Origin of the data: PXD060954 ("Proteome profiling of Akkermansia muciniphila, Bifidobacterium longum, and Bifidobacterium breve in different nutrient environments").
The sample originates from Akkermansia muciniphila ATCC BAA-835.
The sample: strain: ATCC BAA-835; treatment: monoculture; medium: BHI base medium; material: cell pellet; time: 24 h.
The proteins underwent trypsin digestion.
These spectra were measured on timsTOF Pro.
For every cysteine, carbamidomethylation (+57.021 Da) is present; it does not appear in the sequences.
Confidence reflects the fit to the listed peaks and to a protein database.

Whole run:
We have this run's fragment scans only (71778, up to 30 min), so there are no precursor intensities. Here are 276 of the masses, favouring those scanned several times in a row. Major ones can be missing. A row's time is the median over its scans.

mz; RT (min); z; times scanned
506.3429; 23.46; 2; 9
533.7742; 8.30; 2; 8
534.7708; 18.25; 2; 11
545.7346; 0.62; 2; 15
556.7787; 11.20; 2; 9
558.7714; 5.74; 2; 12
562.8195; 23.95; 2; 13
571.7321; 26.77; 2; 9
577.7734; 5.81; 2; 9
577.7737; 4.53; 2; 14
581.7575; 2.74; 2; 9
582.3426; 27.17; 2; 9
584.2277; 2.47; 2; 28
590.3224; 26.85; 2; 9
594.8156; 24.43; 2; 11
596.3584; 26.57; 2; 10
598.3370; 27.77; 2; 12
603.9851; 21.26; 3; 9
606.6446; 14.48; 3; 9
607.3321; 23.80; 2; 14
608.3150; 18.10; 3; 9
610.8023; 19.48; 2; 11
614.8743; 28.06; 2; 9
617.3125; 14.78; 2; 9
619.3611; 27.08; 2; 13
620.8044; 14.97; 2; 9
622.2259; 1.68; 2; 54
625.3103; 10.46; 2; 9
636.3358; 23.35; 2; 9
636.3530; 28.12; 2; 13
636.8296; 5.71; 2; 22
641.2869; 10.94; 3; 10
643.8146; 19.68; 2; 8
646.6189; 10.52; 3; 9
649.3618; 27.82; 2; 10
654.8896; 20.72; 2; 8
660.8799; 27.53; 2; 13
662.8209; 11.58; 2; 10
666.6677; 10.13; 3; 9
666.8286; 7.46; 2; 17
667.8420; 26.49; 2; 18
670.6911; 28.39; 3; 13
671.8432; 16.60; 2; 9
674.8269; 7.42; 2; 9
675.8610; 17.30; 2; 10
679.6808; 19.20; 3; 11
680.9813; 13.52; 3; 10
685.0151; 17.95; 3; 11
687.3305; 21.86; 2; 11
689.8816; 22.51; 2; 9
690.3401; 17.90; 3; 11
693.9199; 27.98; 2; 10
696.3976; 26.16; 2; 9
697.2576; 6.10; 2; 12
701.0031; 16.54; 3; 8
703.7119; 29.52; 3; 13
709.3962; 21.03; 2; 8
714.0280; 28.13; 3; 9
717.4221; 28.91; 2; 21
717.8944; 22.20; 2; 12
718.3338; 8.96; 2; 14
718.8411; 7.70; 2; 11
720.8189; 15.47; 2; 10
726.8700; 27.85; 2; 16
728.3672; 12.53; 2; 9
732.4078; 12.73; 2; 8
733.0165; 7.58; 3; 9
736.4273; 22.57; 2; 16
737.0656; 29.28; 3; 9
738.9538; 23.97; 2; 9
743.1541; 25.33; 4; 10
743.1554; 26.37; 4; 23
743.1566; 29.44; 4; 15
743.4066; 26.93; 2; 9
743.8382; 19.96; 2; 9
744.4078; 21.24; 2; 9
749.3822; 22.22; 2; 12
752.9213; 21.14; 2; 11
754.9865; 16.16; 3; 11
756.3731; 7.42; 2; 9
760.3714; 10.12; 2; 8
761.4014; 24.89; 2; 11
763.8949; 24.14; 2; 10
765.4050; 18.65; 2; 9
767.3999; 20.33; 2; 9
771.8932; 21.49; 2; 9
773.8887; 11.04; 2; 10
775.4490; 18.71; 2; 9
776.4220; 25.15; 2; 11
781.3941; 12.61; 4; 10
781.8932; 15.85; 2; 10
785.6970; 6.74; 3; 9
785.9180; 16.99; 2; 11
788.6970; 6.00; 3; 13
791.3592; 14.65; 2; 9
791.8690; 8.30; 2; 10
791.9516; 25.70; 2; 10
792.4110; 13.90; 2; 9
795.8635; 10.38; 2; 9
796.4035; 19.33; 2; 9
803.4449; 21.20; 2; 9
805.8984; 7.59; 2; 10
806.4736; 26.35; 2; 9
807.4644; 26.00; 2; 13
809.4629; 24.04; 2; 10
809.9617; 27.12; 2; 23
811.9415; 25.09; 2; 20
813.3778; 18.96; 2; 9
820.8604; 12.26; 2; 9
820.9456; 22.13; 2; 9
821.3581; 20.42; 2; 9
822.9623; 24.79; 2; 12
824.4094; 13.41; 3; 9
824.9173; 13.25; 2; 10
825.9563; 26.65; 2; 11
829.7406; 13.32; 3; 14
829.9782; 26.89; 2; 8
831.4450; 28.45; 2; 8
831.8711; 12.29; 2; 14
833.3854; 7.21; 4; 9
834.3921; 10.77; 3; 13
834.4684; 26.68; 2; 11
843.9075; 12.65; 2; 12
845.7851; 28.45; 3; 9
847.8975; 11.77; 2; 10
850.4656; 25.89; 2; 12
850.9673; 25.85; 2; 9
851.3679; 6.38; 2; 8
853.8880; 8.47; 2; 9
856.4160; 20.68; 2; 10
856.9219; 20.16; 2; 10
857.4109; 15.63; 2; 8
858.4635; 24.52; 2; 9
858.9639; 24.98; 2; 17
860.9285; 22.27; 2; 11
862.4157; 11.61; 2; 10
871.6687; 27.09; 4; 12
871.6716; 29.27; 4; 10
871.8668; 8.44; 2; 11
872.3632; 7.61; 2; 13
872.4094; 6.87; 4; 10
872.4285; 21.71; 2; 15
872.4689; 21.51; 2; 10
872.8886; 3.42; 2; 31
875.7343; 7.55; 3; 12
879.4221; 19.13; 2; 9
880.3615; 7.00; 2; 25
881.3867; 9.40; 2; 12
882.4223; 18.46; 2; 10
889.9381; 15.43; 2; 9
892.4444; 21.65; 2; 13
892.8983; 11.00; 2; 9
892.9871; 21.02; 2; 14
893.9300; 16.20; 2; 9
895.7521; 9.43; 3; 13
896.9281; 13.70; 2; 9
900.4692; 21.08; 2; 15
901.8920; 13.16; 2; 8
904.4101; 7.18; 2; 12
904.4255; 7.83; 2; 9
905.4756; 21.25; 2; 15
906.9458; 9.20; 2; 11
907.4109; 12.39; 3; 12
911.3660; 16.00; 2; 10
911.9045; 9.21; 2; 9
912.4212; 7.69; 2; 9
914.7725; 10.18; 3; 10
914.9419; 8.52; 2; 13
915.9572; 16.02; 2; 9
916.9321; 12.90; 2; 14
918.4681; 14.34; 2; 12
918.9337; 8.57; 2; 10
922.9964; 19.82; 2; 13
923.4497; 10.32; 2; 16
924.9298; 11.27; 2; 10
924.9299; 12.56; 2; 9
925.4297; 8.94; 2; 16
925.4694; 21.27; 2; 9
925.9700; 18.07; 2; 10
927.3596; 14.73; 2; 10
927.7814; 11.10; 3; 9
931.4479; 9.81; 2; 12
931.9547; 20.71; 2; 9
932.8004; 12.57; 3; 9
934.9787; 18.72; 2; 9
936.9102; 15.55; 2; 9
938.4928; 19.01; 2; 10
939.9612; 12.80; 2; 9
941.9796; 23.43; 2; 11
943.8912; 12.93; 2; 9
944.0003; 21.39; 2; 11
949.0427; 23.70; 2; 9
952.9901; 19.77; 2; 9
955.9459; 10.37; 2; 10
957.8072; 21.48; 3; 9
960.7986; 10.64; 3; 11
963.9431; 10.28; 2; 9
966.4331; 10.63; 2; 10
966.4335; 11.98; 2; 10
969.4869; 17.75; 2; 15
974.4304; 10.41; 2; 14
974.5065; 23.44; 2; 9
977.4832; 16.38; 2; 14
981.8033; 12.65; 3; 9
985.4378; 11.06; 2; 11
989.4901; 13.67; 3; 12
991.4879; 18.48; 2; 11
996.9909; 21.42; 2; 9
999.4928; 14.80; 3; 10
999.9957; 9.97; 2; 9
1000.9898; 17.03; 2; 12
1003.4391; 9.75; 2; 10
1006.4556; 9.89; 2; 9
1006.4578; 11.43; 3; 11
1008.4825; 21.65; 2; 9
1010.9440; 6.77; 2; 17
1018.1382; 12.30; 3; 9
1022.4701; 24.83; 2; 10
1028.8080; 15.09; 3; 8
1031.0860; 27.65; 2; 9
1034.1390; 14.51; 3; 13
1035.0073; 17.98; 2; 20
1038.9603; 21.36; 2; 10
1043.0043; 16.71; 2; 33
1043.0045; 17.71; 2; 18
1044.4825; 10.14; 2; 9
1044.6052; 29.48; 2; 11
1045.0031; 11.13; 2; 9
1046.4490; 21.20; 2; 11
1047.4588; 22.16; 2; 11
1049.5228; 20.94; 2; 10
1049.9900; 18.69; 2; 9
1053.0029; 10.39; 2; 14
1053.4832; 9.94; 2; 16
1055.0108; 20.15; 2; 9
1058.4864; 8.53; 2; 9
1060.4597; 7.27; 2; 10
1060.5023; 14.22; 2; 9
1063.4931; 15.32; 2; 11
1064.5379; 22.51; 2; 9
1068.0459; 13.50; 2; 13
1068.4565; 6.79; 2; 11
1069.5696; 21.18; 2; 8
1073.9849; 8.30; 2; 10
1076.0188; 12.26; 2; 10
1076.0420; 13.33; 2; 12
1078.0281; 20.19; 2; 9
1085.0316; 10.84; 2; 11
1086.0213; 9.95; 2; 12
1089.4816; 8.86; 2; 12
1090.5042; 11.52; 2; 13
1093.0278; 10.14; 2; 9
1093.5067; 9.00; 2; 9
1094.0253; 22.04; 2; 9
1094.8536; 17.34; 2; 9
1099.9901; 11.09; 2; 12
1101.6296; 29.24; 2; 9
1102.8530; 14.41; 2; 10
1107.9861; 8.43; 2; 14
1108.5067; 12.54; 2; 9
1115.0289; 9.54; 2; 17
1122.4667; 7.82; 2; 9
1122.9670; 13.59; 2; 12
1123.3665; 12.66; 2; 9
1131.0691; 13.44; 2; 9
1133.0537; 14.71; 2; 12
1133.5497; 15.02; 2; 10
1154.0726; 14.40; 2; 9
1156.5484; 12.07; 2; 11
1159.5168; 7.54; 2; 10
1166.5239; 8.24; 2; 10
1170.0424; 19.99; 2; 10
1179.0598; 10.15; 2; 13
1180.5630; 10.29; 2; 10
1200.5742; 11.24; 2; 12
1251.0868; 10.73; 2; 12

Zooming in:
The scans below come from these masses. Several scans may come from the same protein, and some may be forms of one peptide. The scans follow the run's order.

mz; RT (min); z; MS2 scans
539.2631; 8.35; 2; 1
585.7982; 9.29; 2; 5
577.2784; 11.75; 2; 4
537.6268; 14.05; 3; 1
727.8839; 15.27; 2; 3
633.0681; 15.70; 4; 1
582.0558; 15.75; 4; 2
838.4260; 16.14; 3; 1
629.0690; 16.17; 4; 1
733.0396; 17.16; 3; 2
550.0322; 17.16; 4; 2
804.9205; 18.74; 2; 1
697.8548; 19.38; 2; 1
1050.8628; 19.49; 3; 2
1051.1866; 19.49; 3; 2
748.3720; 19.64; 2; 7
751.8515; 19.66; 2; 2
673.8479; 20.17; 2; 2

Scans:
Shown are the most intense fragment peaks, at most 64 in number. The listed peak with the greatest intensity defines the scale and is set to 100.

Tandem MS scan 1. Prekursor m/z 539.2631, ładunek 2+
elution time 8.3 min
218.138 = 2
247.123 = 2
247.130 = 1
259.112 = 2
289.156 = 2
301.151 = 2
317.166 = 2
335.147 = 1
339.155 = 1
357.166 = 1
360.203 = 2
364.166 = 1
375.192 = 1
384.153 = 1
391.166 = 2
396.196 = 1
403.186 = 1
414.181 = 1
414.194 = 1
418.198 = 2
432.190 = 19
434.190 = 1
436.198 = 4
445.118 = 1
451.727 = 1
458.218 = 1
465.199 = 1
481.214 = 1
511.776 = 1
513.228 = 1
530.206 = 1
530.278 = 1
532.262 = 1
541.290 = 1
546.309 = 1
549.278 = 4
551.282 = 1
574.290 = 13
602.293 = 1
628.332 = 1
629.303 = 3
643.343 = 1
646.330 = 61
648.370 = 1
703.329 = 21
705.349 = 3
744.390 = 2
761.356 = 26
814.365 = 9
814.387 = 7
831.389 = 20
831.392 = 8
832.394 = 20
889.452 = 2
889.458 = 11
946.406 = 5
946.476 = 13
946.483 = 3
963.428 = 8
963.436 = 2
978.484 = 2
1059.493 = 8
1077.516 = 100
Fragment matches:
301.151	int GKD
317.166	b3
335.147	y2
414.181	b4-H2O
432.190	b4
436.198	y3
532.262	y4-NH3
549.278	y4
628.332	y5-H2O
629.303	y5-NH3
646.330	y5
761.356	y6
889.458	y7
946.476	y8
1077.516	precursor
Putative peptide: MGKDPITCR
Confidence: very strong, 99%
Other contenders: none

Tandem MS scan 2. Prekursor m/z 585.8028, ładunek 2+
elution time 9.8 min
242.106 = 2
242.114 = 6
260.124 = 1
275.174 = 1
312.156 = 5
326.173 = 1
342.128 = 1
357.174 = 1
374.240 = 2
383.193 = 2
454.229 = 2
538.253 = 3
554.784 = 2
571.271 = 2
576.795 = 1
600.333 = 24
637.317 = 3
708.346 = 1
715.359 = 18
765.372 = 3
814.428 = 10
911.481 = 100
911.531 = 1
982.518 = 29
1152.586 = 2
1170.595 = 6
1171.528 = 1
Fragment matches:
242.114	b3-H2O
260.124	b3
275.174	y2
312.156	int PVD
326.173	int PEV
342.128	int DPE
357.174	b4
374.240	y3
383.193	int APVD
454.229	int PEVQ
538.253	int PVDPE
571.271	b6
576.795	precursor-H2O++
600.333	y5
637.317	int PVDPEV
715.359	y6
814.428	y7
911.481	y8
982.518	y9
1170.595	precursor
Putative peptide: TSAPVDPEVQK
Confidence: very strong, 99%
Other contenders: none

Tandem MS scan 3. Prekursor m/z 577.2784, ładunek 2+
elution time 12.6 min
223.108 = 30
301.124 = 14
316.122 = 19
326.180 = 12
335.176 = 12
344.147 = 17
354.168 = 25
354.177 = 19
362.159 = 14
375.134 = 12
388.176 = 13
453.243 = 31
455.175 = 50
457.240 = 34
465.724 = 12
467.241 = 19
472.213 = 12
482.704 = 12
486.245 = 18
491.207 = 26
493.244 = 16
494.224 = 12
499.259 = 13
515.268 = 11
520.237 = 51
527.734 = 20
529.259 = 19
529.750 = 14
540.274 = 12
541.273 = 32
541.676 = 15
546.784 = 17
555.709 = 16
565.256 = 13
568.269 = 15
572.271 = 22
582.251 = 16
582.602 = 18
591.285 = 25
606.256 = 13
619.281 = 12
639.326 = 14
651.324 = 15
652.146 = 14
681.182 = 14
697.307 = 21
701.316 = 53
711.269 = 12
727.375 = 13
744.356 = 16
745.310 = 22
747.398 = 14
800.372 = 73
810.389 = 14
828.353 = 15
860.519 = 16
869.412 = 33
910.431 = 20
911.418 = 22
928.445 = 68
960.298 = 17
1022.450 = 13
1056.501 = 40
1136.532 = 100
Fragment matches:
326.180	a3
344.147	int VED
354.177	b3
453.243	b4
457.240	y3
520.237	y8-NH3++
565.256	b5-NH3
568.269	precursor-H2O++
572.271	y4
697.307	b6
701.316	y5
800.372	y6
910.431	y7-H2O
911.418	y7-NH3
928.445	y7
1056.501	y8
Putative peptide: PQQVEDFYK
Confidence: very strong, 99%
Other contenders: none

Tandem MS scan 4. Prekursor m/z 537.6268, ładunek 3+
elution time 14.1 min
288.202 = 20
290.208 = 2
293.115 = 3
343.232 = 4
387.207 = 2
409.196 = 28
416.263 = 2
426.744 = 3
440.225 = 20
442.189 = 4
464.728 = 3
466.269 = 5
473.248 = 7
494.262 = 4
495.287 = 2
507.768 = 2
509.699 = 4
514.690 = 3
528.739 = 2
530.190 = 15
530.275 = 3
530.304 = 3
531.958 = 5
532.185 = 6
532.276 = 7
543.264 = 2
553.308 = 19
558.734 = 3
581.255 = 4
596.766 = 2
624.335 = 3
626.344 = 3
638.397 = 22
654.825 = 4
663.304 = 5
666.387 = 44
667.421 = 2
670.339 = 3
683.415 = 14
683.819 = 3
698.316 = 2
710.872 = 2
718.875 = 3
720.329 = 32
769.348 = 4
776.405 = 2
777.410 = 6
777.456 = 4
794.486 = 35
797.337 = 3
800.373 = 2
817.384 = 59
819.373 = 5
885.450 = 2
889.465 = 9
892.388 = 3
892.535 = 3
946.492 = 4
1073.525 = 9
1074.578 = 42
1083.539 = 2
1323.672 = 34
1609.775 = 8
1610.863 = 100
Fragment matches:
288.202	y2
409.196	y7++
440.225	b4
464.728	y8-NH3++
466.269	b9-NH3++
473.248	y8++
530.190	int PGMED
531.958	precursor-NH3+++
532.276	y4
553.308	b5
638.397	a6
663.304	y5
666.387	b6
718.875	b13++
720.329	y6
777.456	b7-NH3
794.486	b7
817.384	y7
1323.672	b12
1610.863	precursor
Putative peptide: RPADLIKPGMEDLR
Confidence: very strong, 99%
Other contenders: none

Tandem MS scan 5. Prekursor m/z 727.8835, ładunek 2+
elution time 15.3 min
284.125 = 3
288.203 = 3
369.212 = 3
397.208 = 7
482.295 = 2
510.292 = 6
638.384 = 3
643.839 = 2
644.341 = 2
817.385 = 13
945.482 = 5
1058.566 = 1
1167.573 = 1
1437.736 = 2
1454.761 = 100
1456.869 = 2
Against scan 4, the neutral mass is about 156.11 Da lighter. Recurring here: scan 4's y2 and y7. Moved by the same mass: that scan's b4 to 284.125 (b3 here), b5 to 397.208 (b4 here), b6 to 510.292 (b5 here), b7 to 638.384 (b6 here), b12 to 1167.573 (b11 here).
Fragment matches:
284.125	b3
288.203	y2
369.212	a4
397.208	b4
482.295	a5
510.292	b5
638.384	b6
643.839	y11++
644.341	y11++ iso1
817.385	y7
945.482	y8
1058.566	y9
1167.573	b11
1454.761	precursor
Putative peptide: PADLIKPGMEDLR
Confidence: very strong, 99%
Other contenders: none

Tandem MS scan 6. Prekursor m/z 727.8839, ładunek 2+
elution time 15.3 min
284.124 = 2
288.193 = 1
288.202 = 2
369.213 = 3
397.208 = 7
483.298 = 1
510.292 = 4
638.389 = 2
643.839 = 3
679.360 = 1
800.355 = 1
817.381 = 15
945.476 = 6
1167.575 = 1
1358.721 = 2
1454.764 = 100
Same precursor as scan 5 and at about the same time. Recurring here: scan 5's b4, b5, b6, b11, y2, y7, y8 and y11++.
Fragment matches:
284.124	b3
288.202	y2
369.213	a4
397.208	b4
510.292	b5
638.389	b6
643.839	y11++
679.360	y12++
800.355	y7-NH3
817.381	y7
945.476	y8
1167.575	b11
1454.764	precursor
Putative peptide: PADLIKPGMEDLR
Confidence: very strong, 99%
Other contenders: none

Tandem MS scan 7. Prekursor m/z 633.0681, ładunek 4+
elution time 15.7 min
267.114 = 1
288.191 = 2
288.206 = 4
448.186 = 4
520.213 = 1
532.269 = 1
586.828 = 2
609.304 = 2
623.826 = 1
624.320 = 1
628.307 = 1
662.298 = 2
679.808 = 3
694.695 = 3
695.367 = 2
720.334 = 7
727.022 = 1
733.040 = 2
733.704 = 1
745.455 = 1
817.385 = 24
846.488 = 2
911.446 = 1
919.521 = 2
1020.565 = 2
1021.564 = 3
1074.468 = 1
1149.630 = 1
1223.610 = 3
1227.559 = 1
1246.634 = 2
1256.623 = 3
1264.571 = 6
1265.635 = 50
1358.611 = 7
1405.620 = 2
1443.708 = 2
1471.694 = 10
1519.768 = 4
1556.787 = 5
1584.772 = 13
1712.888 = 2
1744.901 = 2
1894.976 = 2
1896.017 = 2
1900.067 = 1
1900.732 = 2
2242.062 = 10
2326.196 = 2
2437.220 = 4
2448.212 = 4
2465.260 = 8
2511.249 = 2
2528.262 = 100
Relative to scan 4, this peptide measures about 918.38 Da heavier. Shared peaks include that scan's y2, y4, y6 and y7. Shifted by that mass: that scan's b4 to 1358.611 (b12 here), b5 to 1471.694 (b13 here), b6 to 1584.772 (b14 here), b7 to 1712.888 (b15 here), b12 to 2242.062 (b20 here).
Fragment matches:
288.206	y2
448.186	b4
532.269	y4
679.808	b12++
694.695	y18+++
695.367	b7-CH4SO
720.334	y6
733.040	y19+++
817.385	y7
1358.611	b12
1443.708	a13
1471.694	b13
1556.787	a14
1584.772	b14
1712.888	b15
2242.062	b20
Putative peptide: M[+15.9949]GKDPITCRPADLIKPGMEDLR
Confidence: strong, 90%
Other contenders: none

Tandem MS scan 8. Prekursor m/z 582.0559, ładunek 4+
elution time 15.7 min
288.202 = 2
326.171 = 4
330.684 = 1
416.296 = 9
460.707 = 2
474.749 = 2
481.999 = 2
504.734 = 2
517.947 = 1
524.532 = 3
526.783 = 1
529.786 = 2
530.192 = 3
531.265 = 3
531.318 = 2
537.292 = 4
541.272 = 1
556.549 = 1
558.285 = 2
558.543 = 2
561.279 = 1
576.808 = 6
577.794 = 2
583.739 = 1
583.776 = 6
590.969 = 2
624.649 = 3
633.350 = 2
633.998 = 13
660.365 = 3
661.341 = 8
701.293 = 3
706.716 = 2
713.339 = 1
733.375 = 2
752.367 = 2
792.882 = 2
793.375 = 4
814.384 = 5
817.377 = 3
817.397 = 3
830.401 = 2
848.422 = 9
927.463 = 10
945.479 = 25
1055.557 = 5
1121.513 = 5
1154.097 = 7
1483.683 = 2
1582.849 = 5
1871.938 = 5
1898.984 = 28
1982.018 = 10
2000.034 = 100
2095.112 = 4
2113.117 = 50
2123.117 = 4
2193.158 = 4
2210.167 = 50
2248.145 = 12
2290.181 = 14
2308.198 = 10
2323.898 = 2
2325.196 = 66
Fragment matches:
326.171	b3
330.684	y5++
416.296	y3
504.734	b9-H2O++
530.192	int PGMED
531.265	int ITCR
531.318	y4
537.292	y9++
577.794	precursor-NH3++++
660.365	y5
848.422	y7
927.463	y8-H2O
945.479	y8
1055.557	y9-H2O
1582.849	y14
1898.984	y16
1982.018	y17-H2O
2000.034	y17
2095.112	y18-H2O
2113.117	y18
2193.158	y19-NH3
2210.167	y19
2325.196	precursor
Putative peptide: DPITCRPADLIKPGMEDLRK
Confidence: very strong, 99%
Other contenders: none

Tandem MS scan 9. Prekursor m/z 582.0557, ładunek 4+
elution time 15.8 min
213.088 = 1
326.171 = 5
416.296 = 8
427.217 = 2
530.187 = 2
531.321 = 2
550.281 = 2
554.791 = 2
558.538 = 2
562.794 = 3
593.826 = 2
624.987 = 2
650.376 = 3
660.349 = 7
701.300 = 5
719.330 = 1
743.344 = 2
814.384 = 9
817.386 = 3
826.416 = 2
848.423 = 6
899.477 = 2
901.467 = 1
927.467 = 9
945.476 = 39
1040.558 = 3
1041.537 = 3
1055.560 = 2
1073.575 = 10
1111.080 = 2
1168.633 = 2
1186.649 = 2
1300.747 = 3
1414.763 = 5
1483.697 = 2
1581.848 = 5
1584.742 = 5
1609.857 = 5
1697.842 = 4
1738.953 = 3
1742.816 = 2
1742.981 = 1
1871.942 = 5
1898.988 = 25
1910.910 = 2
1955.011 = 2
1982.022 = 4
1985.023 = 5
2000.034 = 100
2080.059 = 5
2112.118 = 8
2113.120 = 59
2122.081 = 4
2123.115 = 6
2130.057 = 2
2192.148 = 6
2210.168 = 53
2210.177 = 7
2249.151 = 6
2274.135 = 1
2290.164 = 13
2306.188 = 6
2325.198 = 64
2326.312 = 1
Same precursor as scan 8 and at about the same time. Recurring here: scan 8's y3, y4, y7, y8, y16, y17, y18 and y19.
Fragment matches:
213.088	b2
326.171	b3
416.296	y3
427.217	b4
530.187	int PGMED
531.321	y4
593.826	y10++
650.376	y11++
743.344	b6
848.423	y7
927.467	y8-H2O
945.476	y8
1055.560	y9-H2O
1073.575	y9
1168.633	y10-H2O
1186.649	y10
1414.763	y12
1738.953	y15
1898.988	y16
1982.022	y17-H2O
2000.034	y17
2113.120	y18
2192.148	y19-H2O
2210.177	y19
2325.198	precursor
Putative peptide: DPITCRPADLIKPGMEDLRK
Confidence: very strong, 99%
Other contenders: none

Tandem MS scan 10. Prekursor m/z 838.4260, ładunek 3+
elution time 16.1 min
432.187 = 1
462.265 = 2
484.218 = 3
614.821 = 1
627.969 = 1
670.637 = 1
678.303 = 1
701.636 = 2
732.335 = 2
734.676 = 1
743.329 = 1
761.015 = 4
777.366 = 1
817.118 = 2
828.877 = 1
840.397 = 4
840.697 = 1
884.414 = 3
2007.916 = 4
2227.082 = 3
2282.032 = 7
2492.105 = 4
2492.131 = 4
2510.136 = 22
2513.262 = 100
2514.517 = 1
Fragment matches:
432.187	b4
2513.262	precursor
Putative peptide: MGKDPITCRPADLIKPGMEDLR
Confidence: weak, 60%
Other contenders: another sequence or form - weak, 40%

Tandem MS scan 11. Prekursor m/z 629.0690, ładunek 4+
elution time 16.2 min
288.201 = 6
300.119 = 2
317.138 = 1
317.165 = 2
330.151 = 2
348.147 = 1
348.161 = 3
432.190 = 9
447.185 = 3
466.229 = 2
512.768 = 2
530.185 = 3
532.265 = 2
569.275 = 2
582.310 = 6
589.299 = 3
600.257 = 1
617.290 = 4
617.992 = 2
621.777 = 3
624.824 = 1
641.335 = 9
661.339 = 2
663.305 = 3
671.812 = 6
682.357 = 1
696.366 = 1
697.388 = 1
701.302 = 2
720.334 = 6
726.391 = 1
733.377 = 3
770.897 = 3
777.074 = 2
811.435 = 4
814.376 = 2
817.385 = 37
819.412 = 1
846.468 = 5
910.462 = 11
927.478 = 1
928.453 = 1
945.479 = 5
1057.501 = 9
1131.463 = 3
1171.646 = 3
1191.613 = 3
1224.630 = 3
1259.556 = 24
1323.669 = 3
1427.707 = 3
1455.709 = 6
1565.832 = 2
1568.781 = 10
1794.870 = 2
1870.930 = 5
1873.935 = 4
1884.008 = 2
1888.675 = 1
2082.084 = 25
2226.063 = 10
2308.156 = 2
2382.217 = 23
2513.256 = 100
Against scan 7, this peptide measures about 16.00 Da lighter. Recurring here: scan 7's y2, y4, y6 and y7. Shifted by that mass, divided by the ion's charge: scan 7's b4 to 432.190, b12++ to 671.812, b13 to 1455.709, b14 to 1568.781, b20 to 2226.063.
Fragment matches:
288.201	y2
317.165	b3
432.190	b4
530.185	int PGMED
532.265	y4
661.339	b18+++
663.305	y5
671.812	b12++
720.334	y6
817.385	y7
927.478	y8-H2O
928.453	y8-NH3
945.479	y8
1171.646	y10
1191.613	y21++
1427.707	a13
1455.709	b13
1568.781	b14
2082.084	y18
2226.063	b20
2308.156	y20-NH3
2382.217	y21
2513.256	precursor
Putative peptide: MGKDPITCRPADLIKPGMEDLR
Confidence: very strong, 99%
Other contenders: none

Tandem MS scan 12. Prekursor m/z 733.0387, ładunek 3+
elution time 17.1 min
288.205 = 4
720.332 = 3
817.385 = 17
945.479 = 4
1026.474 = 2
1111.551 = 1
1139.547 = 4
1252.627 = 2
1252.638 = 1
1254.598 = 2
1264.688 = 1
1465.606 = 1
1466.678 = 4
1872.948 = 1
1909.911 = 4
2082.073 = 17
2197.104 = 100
Compared with scan 9, this peptide measures about 128.10 Da lighter. Moved by the same mass: that scan's y3 to 288.205 (y2 here), y7 to 720.332 (y6 here), y8 to 817.385 (y7 here), y9 to 945.479 (y8 here), y19 to 2082.073 (y18 here).
Fragment matches:
288.205	y2
720.332	y6
817.385	y7
945.479	y8
1026.474	b9
1111.551	a10
1139.547	b10
1252.638	b11
1909.911	b17
2082.073	y18
2197.104	precursor
Putative peptide: DPITCRPADLIKPGMEDLR
Confidence: strong, 90%
Other contenders: none

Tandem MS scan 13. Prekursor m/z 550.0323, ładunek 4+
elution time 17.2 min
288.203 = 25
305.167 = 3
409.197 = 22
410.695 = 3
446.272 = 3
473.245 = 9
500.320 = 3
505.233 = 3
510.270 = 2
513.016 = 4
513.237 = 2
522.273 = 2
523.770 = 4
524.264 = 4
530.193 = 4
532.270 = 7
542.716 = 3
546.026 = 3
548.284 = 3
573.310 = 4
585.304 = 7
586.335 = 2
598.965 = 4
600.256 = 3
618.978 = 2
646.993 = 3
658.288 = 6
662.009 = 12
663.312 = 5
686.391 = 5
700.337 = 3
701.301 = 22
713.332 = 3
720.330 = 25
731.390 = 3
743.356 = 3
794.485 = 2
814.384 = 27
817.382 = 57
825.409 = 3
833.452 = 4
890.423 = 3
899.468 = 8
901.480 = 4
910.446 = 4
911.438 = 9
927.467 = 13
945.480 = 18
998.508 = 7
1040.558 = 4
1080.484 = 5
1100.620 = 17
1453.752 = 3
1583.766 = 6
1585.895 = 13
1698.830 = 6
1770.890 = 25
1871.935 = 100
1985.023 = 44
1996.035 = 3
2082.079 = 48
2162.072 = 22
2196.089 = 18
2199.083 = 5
Same neutral mass as scan 12, in a different charge state and at about the same time. Recurring here: scan 12's y2, y6, y7, y8 and y18.
Fragment matches:
288.203	y2
409.197	y7++
473.245	y8++
530.193	int PGMED
532.270	y4
586.335	y10++
598.965	b16+++
663.312	y5
720.330	y6
743.356	b6
817.382	y7
911.438	b8
927.467	y8-H2O
945.480	y8
1040.558	y9-H2O
1770.890	y15
1871.935	y16
1985.023	y17
2082.079	y18
Putative peptide: DPITCRPADLIKPGMEDLR
Confidence: very strong, 99%
Other contenders: none

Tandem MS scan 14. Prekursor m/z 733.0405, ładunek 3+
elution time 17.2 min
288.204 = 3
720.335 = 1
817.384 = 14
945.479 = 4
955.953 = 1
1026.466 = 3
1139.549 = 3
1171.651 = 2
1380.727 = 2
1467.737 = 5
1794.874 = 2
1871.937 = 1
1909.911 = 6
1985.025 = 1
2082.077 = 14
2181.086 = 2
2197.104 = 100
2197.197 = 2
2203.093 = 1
Same neutral mass as scan 13, in a different charge state and at about the same time. Shared peaks include that scan's y2, y6, y7, y8, y16, y17 and y18.
Fragment matches:
288.204	y2
720.335	y6
817.384	y7
945.479	y8
1026.466	b9
1139.549	b10
1171.651	y10
1380.727	b12
1794.874	b16
1871.937	y16
1909.911	b17
1985.025	y17
2082.077	y18
2197.104	precursor
Putative peptide: DPITCRPADLIKPGMEDLR
Confidence: very strong, 99%
Other contenders: none

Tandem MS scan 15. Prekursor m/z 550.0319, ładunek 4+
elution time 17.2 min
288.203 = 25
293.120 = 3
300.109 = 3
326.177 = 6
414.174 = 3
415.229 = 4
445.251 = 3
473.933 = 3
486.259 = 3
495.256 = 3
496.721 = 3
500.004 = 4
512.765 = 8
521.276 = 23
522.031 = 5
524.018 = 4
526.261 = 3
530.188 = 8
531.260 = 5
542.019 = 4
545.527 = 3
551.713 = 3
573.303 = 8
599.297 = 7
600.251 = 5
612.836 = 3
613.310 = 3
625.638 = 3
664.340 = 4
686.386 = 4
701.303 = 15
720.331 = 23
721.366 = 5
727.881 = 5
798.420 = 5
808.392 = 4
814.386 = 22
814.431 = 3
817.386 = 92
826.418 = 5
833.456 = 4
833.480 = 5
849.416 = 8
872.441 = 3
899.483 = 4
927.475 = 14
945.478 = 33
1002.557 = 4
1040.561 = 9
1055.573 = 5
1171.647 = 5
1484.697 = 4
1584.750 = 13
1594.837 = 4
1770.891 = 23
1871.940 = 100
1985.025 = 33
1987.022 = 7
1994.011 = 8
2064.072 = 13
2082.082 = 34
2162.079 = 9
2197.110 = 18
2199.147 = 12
Same neutral mass as scan 14, at another charge and at about the same time. The peaks in common include scan 14's y2, y6, y7, y8, y10, y16, y17 and y18.
Fragment matches:
288.203	y2
521.276	y9-NH3++
530.188	int PGMED
545.527	precursor-H2O++++
720.331	y6
727.881	y13++
817.386	y7
927.475	y8-H2O
945.478	y8
1040.561	y9-H2O
1171.647	y10
1770.891	y15
1871.940	y16
1985.025	y17
2064.072	y18-H2O
2082.082	y18
2197.110	precursor
Putative peptide: DPITCRPADLIKPGMEDLR
Confidence: very strong, 99%
Other contenders: none

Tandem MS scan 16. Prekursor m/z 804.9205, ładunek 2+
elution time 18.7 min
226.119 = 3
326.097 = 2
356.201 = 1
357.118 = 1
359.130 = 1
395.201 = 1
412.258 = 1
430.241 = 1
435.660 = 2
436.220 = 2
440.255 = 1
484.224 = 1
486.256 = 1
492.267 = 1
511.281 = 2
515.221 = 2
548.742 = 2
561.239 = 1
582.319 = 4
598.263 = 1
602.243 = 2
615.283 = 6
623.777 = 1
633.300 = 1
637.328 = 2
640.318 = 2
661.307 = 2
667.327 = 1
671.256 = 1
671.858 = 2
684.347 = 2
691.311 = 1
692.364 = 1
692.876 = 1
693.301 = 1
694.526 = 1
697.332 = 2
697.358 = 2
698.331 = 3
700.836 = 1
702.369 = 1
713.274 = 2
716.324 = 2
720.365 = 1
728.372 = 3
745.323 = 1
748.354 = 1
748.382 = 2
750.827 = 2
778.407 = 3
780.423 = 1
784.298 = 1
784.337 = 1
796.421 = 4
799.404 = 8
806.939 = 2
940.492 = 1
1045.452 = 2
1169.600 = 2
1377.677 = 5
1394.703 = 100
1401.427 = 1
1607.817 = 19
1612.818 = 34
Fragment matches:
226.119	int PQ
395.201	y3
440.255	b4
511.281	b5
582.319	b6
598.263	y5-NH3
615.283	y5
640.318	y12-H2O++
697.358	b7
728.372	y6
748.382	y14++
796.421	precursor-NH3++
799.404	y7
1169.600	y11
1377.677	b13
1394.703	y13
Putative peptide: ITPQAADIALGYYGR
Confidence: very strong, 99%
Other contenders: none

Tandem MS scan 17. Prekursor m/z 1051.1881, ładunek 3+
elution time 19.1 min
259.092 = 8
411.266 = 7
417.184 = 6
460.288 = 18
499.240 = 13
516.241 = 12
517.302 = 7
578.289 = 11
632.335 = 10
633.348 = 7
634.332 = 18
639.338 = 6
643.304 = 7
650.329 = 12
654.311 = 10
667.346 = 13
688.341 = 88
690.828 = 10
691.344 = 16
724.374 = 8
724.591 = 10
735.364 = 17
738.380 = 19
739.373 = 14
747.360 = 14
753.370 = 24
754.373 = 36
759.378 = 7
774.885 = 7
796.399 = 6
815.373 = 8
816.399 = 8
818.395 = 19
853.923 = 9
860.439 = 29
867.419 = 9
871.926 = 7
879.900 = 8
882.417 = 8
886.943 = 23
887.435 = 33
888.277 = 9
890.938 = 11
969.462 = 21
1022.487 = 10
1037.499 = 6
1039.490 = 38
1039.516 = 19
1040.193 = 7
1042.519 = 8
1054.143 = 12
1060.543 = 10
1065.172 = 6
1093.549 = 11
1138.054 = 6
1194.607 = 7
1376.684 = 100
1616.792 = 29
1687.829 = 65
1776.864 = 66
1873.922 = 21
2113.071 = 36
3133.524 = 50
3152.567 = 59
Fragment matches:
259.092	b2
460.288	y4
517.302	y5
632.335	y6
654.311	b6
688.341	y13++
735.364	b7-H2O
747.360	y7
753.370	b7
759.378	y15++
860.439	y8
867.419	b8
886.943	y18++
1022.487	b10-NH3
1039.516	b10
1060.543	y10
1616.792	b17-H2O
1687.829	b18-H2O
1776.864	b19
1873.922	b20
2113.071	y22
Putative peptide: EEAPVQVNTAPAATPASAAPSMTVIDN[+0.9840]GITAR
Confidence: strong, 90%
Other contenders: none

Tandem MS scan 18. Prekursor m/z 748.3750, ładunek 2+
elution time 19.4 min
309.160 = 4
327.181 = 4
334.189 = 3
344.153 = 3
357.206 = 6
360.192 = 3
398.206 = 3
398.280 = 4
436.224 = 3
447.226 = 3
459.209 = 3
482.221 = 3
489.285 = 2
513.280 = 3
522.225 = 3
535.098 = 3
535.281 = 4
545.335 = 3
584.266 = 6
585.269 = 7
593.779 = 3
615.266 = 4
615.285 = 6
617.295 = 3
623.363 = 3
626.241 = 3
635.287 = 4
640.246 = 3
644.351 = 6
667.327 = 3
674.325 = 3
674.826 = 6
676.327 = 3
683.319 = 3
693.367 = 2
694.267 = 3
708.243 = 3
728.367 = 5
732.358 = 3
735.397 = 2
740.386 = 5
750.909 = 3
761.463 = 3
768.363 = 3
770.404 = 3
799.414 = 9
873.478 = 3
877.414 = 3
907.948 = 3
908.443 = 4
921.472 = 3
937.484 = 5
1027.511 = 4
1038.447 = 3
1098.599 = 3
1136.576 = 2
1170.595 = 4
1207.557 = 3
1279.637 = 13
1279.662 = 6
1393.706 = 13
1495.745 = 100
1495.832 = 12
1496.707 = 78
Relative to scan 16, this peptide measures about 113.09 Da lighter. Shared peaks include scan 16's y5, y6 and y7. Moved by the same mass: scan 16's b7 to 584.266 (b6 here).
Fragment matches:
309.160	b3-H2O
398.206	b4
584.266	b6
615.285	y5
728.367	y6
799.414	y7
921.472	b10-NH3
1027.511	y9
1279.637	y12-H2O
1495.745	precursor
Putative peptide: TPQAADIALGYYGR
Confidence: moderate, 75%
Other contenders: another sequence or form - very weak, 25%

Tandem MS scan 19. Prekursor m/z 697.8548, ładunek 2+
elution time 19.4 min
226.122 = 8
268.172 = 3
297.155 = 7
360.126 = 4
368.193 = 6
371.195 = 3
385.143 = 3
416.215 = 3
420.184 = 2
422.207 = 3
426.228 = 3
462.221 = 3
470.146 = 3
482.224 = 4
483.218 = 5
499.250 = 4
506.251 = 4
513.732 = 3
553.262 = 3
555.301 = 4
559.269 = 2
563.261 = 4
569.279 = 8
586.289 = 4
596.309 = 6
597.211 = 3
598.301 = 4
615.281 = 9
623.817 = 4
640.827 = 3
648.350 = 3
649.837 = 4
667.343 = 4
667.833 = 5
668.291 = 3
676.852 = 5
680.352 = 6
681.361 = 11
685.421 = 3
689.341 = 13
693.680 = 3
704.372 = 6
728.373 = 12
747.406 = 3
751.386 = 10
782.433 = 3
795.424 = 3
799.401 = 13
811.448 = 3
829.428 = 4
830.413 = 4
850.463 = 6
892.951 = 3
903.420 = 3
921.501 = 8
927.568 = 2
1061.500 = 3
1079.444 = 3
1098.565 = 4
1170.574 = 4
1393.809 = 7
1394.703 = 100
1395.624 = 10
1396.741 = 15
Relative to scan 16, this peptide measures about 214.13 Da lighter. Shared peaks include scan 16's y5, y6 and y7. Shifted by that mass: that scan's b4 to 226.122 (b2 here), b5 to 297.155 (b3 here), b6 to 368.193 (b4 here), b7 to 483.218 (b5 here).
Fragment matches:
226.122	b2
297.155	b3
368.193	b4
371.195	int AADI
483.218	b5
596.309	b6
615.281	y5
640.827	y12-NH3++
667.343	b7
689.341	precursor-NH3++
728.373	y6
799.401	y7
1098.565	y10
1394.703	precursor
Putative peptide: PQAADIALGYYGR
Confidence: very strong, 99%
Other contenders: none

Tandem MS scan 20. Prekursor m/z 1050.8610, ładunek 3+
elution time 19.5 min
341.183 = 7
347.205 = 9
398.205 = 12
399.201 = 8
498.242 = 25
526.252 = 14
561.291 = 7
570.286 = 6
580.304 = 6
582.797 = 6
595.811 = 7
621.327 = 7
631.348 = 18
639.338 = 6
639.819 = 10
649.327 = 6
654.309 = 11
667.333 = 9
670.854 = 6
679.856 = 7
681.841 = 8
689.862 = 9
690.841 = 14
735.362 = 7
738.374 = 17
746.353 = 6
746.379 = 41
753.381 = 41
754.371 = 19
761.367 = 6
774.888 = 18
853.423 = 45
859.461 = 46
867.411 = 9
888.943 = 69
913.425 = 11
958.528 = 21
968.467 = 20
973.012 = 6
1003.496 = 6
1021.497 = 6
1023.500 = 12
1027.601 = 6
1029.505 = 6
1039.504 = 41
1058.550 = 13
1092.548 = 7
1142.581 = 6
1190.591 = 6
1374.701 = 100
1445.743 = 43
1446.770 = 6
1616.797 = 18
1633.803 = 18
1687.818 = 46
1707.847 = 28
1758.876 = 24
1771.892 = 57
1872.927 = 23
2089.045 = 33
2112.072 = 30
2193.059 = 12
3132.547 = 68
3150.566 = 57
Relative to scan 17, the neutral mass is about 0.98 Da lighter. Shared peaks include that scan's b6, b7, b8 and b10. Shifted by that mass: scan 17's y6 to 631.348, y7 to 746.379, y8 to 859.461, y22 to 2112.072.
Fragment matches:
341.183	int TAPA
347.205	y3
398.205	int PASAA
526.252	b5
595.811	y11++
631.348	y6
639.338	y12++
654.309	b6
735.362	b7-H2O
746.379	y7
753.381	b7
859.461	y8
867.411	b8
958.528	y9
968.467	b9
1021.497	b10-H2O
1039.504	b10
1142.581	y24++
1190.591	b12-NH3
1374.701	y13
1445.743	y14
1446.770	y30++
1616.797	b17-H2O
1687.818	b18-H2O
1758.876	b19-H2O
1771.892	y18
1872.927	y19
2112.072	y22
2193.059	b23
3150.566	precursor
Putative peptide: EEAPVQVNTAPAATPASAAPSMTVIDNGITAR
Confidence: very strong, 99%
Other contenders: none

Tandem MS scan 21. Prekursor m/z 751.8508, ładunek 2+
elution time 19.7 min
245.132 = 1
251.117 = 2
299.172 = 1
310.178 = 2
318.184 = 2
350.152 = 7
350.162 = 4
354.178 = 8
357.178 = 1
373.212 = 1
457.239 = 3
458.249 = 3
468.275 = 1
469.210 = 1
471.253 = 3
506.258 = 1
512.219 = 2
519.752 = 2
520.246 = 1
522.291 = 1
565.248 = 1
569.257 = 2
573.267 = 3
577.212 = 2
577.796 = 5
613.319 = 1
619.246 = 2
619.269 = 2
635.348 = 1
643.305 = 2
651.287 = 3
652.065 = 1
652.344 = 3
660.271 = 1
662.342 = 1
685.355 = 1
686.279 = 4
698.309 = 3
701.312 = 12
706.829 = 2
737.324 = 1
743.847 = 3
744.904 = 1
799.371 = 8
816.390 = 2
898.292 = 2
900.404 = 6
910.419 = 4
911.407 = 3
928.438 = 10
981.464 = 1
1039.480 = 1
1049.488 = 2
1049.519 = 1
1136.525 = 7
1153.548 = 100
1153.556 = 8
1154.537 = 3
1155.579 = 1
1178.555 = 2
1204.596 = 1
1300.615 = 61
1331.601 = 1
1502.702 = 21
Compared with scan 3, the neutral mass is about 349.14 Da heavier. Recurring here: that scan's y3, y5 and y7.
Fragment matches:
310.178	y2
350.152	b3
354.178	int PQQ
357.178	int QVE
457.239	y3
701.312	y5
911.407	y7-NH3
928.438	y7
1136.525	y9-NH3
1153.556	y9
1300.615	y10
1502.702	precursor
Putative peptide: AMFPQQVEDFYK
Confidence: very strong, 99%
Other contenders: none

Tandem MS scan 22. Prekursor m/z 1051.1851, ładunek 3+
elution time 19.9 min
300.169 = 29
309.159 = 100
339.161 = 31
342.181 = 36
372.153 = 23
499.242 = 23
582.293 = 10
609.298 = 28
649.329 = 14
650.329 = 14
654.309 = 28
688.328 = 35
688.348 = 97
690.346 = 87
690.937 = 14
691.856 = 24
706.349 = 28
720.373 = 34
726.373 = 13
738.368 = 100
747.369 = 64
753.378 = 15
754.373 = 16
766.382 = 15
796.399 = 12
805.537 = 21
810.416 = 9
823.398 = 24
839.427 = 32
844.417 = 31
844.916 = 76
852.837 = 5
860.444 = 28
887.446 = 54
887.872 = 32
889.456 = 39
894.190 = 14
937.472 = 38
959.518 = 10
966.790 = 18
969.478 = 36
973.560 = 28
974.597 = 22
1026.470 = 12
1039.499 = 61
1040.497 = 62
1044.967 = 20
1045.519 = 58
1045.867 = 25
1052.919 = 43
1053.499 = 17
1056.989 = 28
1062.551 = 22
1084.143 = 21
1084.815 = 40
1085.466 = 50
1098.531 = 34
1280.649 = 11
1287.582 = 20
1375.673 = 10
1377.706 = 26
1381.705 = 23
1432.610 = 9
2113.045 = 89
The same precursor as scan 17. The peaks in common include scan 17's b6, b7, b10, y7, y8, y13++ and y22.
Fragment matches:
654.309	b6
688.348	y13++
747.369	y7
753.378	b7
860.444	y8
937.472	y19++
959.518	y9
1039.499	b10
1040.497	b10 iso1
1045.519	precursor-NH3+++
1375.673	y13
2113.045	y22
Putative peptide: EEAPVQVNTAPAATPASAAPSMTVIDN[+0.9840]GITAR
Confidence: strong, 85%
Other contenders: another sequence or form - very weak, 15%

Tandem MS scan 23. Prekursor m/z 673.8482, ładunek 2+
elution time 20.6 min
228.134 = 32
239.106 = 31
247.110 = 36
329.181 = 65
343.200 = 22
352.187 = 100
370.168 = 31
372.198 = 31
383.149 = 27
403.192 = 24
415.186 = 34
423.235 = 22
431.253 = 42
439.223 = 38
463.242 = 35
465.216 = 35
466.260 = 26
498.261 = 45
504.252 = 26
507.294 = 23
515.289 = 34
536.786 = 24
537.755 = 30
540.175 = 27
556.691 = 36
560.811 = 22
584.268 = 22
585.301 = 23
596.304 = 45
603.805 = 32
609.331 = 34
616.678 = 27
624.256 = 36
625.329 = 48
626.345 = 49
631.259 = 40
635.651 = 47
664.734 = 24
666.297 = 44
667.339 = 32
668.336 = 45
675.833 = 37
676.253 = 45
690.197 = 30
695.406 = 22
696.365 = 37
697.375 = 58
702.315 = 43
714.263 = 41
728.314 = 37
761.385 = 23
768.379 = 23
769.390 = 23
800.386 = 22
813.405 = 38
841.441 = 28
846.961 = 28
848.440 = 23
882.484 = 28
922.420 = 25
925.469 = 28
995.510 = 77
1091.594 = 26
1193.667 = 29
Fragment matches:
228.134	b2
239.106	y2
329.181	b3
352.187	y3
625.329	b6
696.365	b7
995.510	b10
Putative peptide: NITPQAADIALGY
Confidence: very strong, 99%
Other contenders: none

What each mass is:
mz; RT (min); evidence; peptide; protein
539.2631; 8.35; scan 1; MGKDPITCR; Methylmalonyl-CoA carboxytransferase (B2UP73)
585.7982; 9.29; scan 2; TSAPVDPEVQK; Methylmalonyl-CoA carboxytransferase (B2UP73)
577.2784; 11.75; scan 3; PQQVEDFYK; Methylmalonyl-CoA carboxytransferase (B2UP73)
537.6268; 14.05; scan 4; RPADLIKPGMEDLR; Methylmalonyl-CoA carboxytransferase (B2UP73)
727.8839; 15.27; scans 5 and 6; PADLIKPGMEDLR; Methylmalonyl-CoA carboxytransferase (B2UP73)
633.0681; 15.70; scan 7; M[+15.9949]GKDPITCRPADLIKPGMEDLR; Methylmalonyl-CoA carboxytransferase (B2UP73)
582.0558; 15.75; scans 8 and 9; DPITCRPADLIKPGMEDLRK; Methylmalonyl-CoA carboxytransferase (B2UP73)
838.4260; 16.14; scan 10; MGKDPITCRPADLIKPGMEDLR (uncertain); Methylmalonyl-CoA carboxytransferase (B2UP73), if the peptide is right
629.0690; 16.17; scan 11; MGKDPITCRPADLIKPGMEDLR; Methylmalonyl-CoA carboxytransferase (B2UP73)
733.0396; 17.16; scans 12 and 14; DPITCRPADLIKPGMEDLR; Methylmalonyl-CoA carboxytransferase (B2UP73)
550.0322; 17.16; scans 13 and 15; DPITCRPADLIKPGMEDLR; Methylmalonyl-CoA carboxytransferase (B2UP73)
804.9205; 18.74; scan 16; ITPQAADIALGYYGR; Methylmalonyl-CoA carboxytransferase (B2UP73)
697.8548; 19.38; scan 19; PQAADIALGYYGR; Methylmalonyl-CoA carboxytransferase (B2UP73)
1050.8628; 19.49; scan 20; EEAPVQVNTAPAATPASAAPSMTVIDNGITAR; Methylmalonyl-CoA carboxytransferase (B2UP73)
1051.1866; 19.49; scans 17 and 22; EEAPVQVNTAPAATPASAAPSMTVIDN[+0.9840]GITAR; Methylmalonyl-CoA carboxytransferase (B2UP73)
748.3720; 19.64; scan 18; TPQAADIALGYYGR (uncertain); Methylmalonyl-CoA carboxytransferase (B2UP73), if the peptide is right
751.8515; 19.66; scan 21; AMFPQQVEDFYK; Methylmalonyl-CoA carboxytransferase (B2UP73)
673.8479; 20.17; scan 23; NITPQAADIALGY; Methylmalonyl-CoA carboxytransferase (B2UP73)

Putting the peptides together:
- Scans 1, 2, 3, 4, 5, 6, 7, 8, 9, 11, 12, 13, 14, 15, 16, 17, 19, 20, 21, 22 and 23: 13 peptides of Methylmalonyl-CoA carboxytransferase (Amuc_2034, B2UP73). These scans cover residues 360-386, 392-414, 432-443 and 449-480 of its 507 residues. Scans 10 and 18 may belong here too.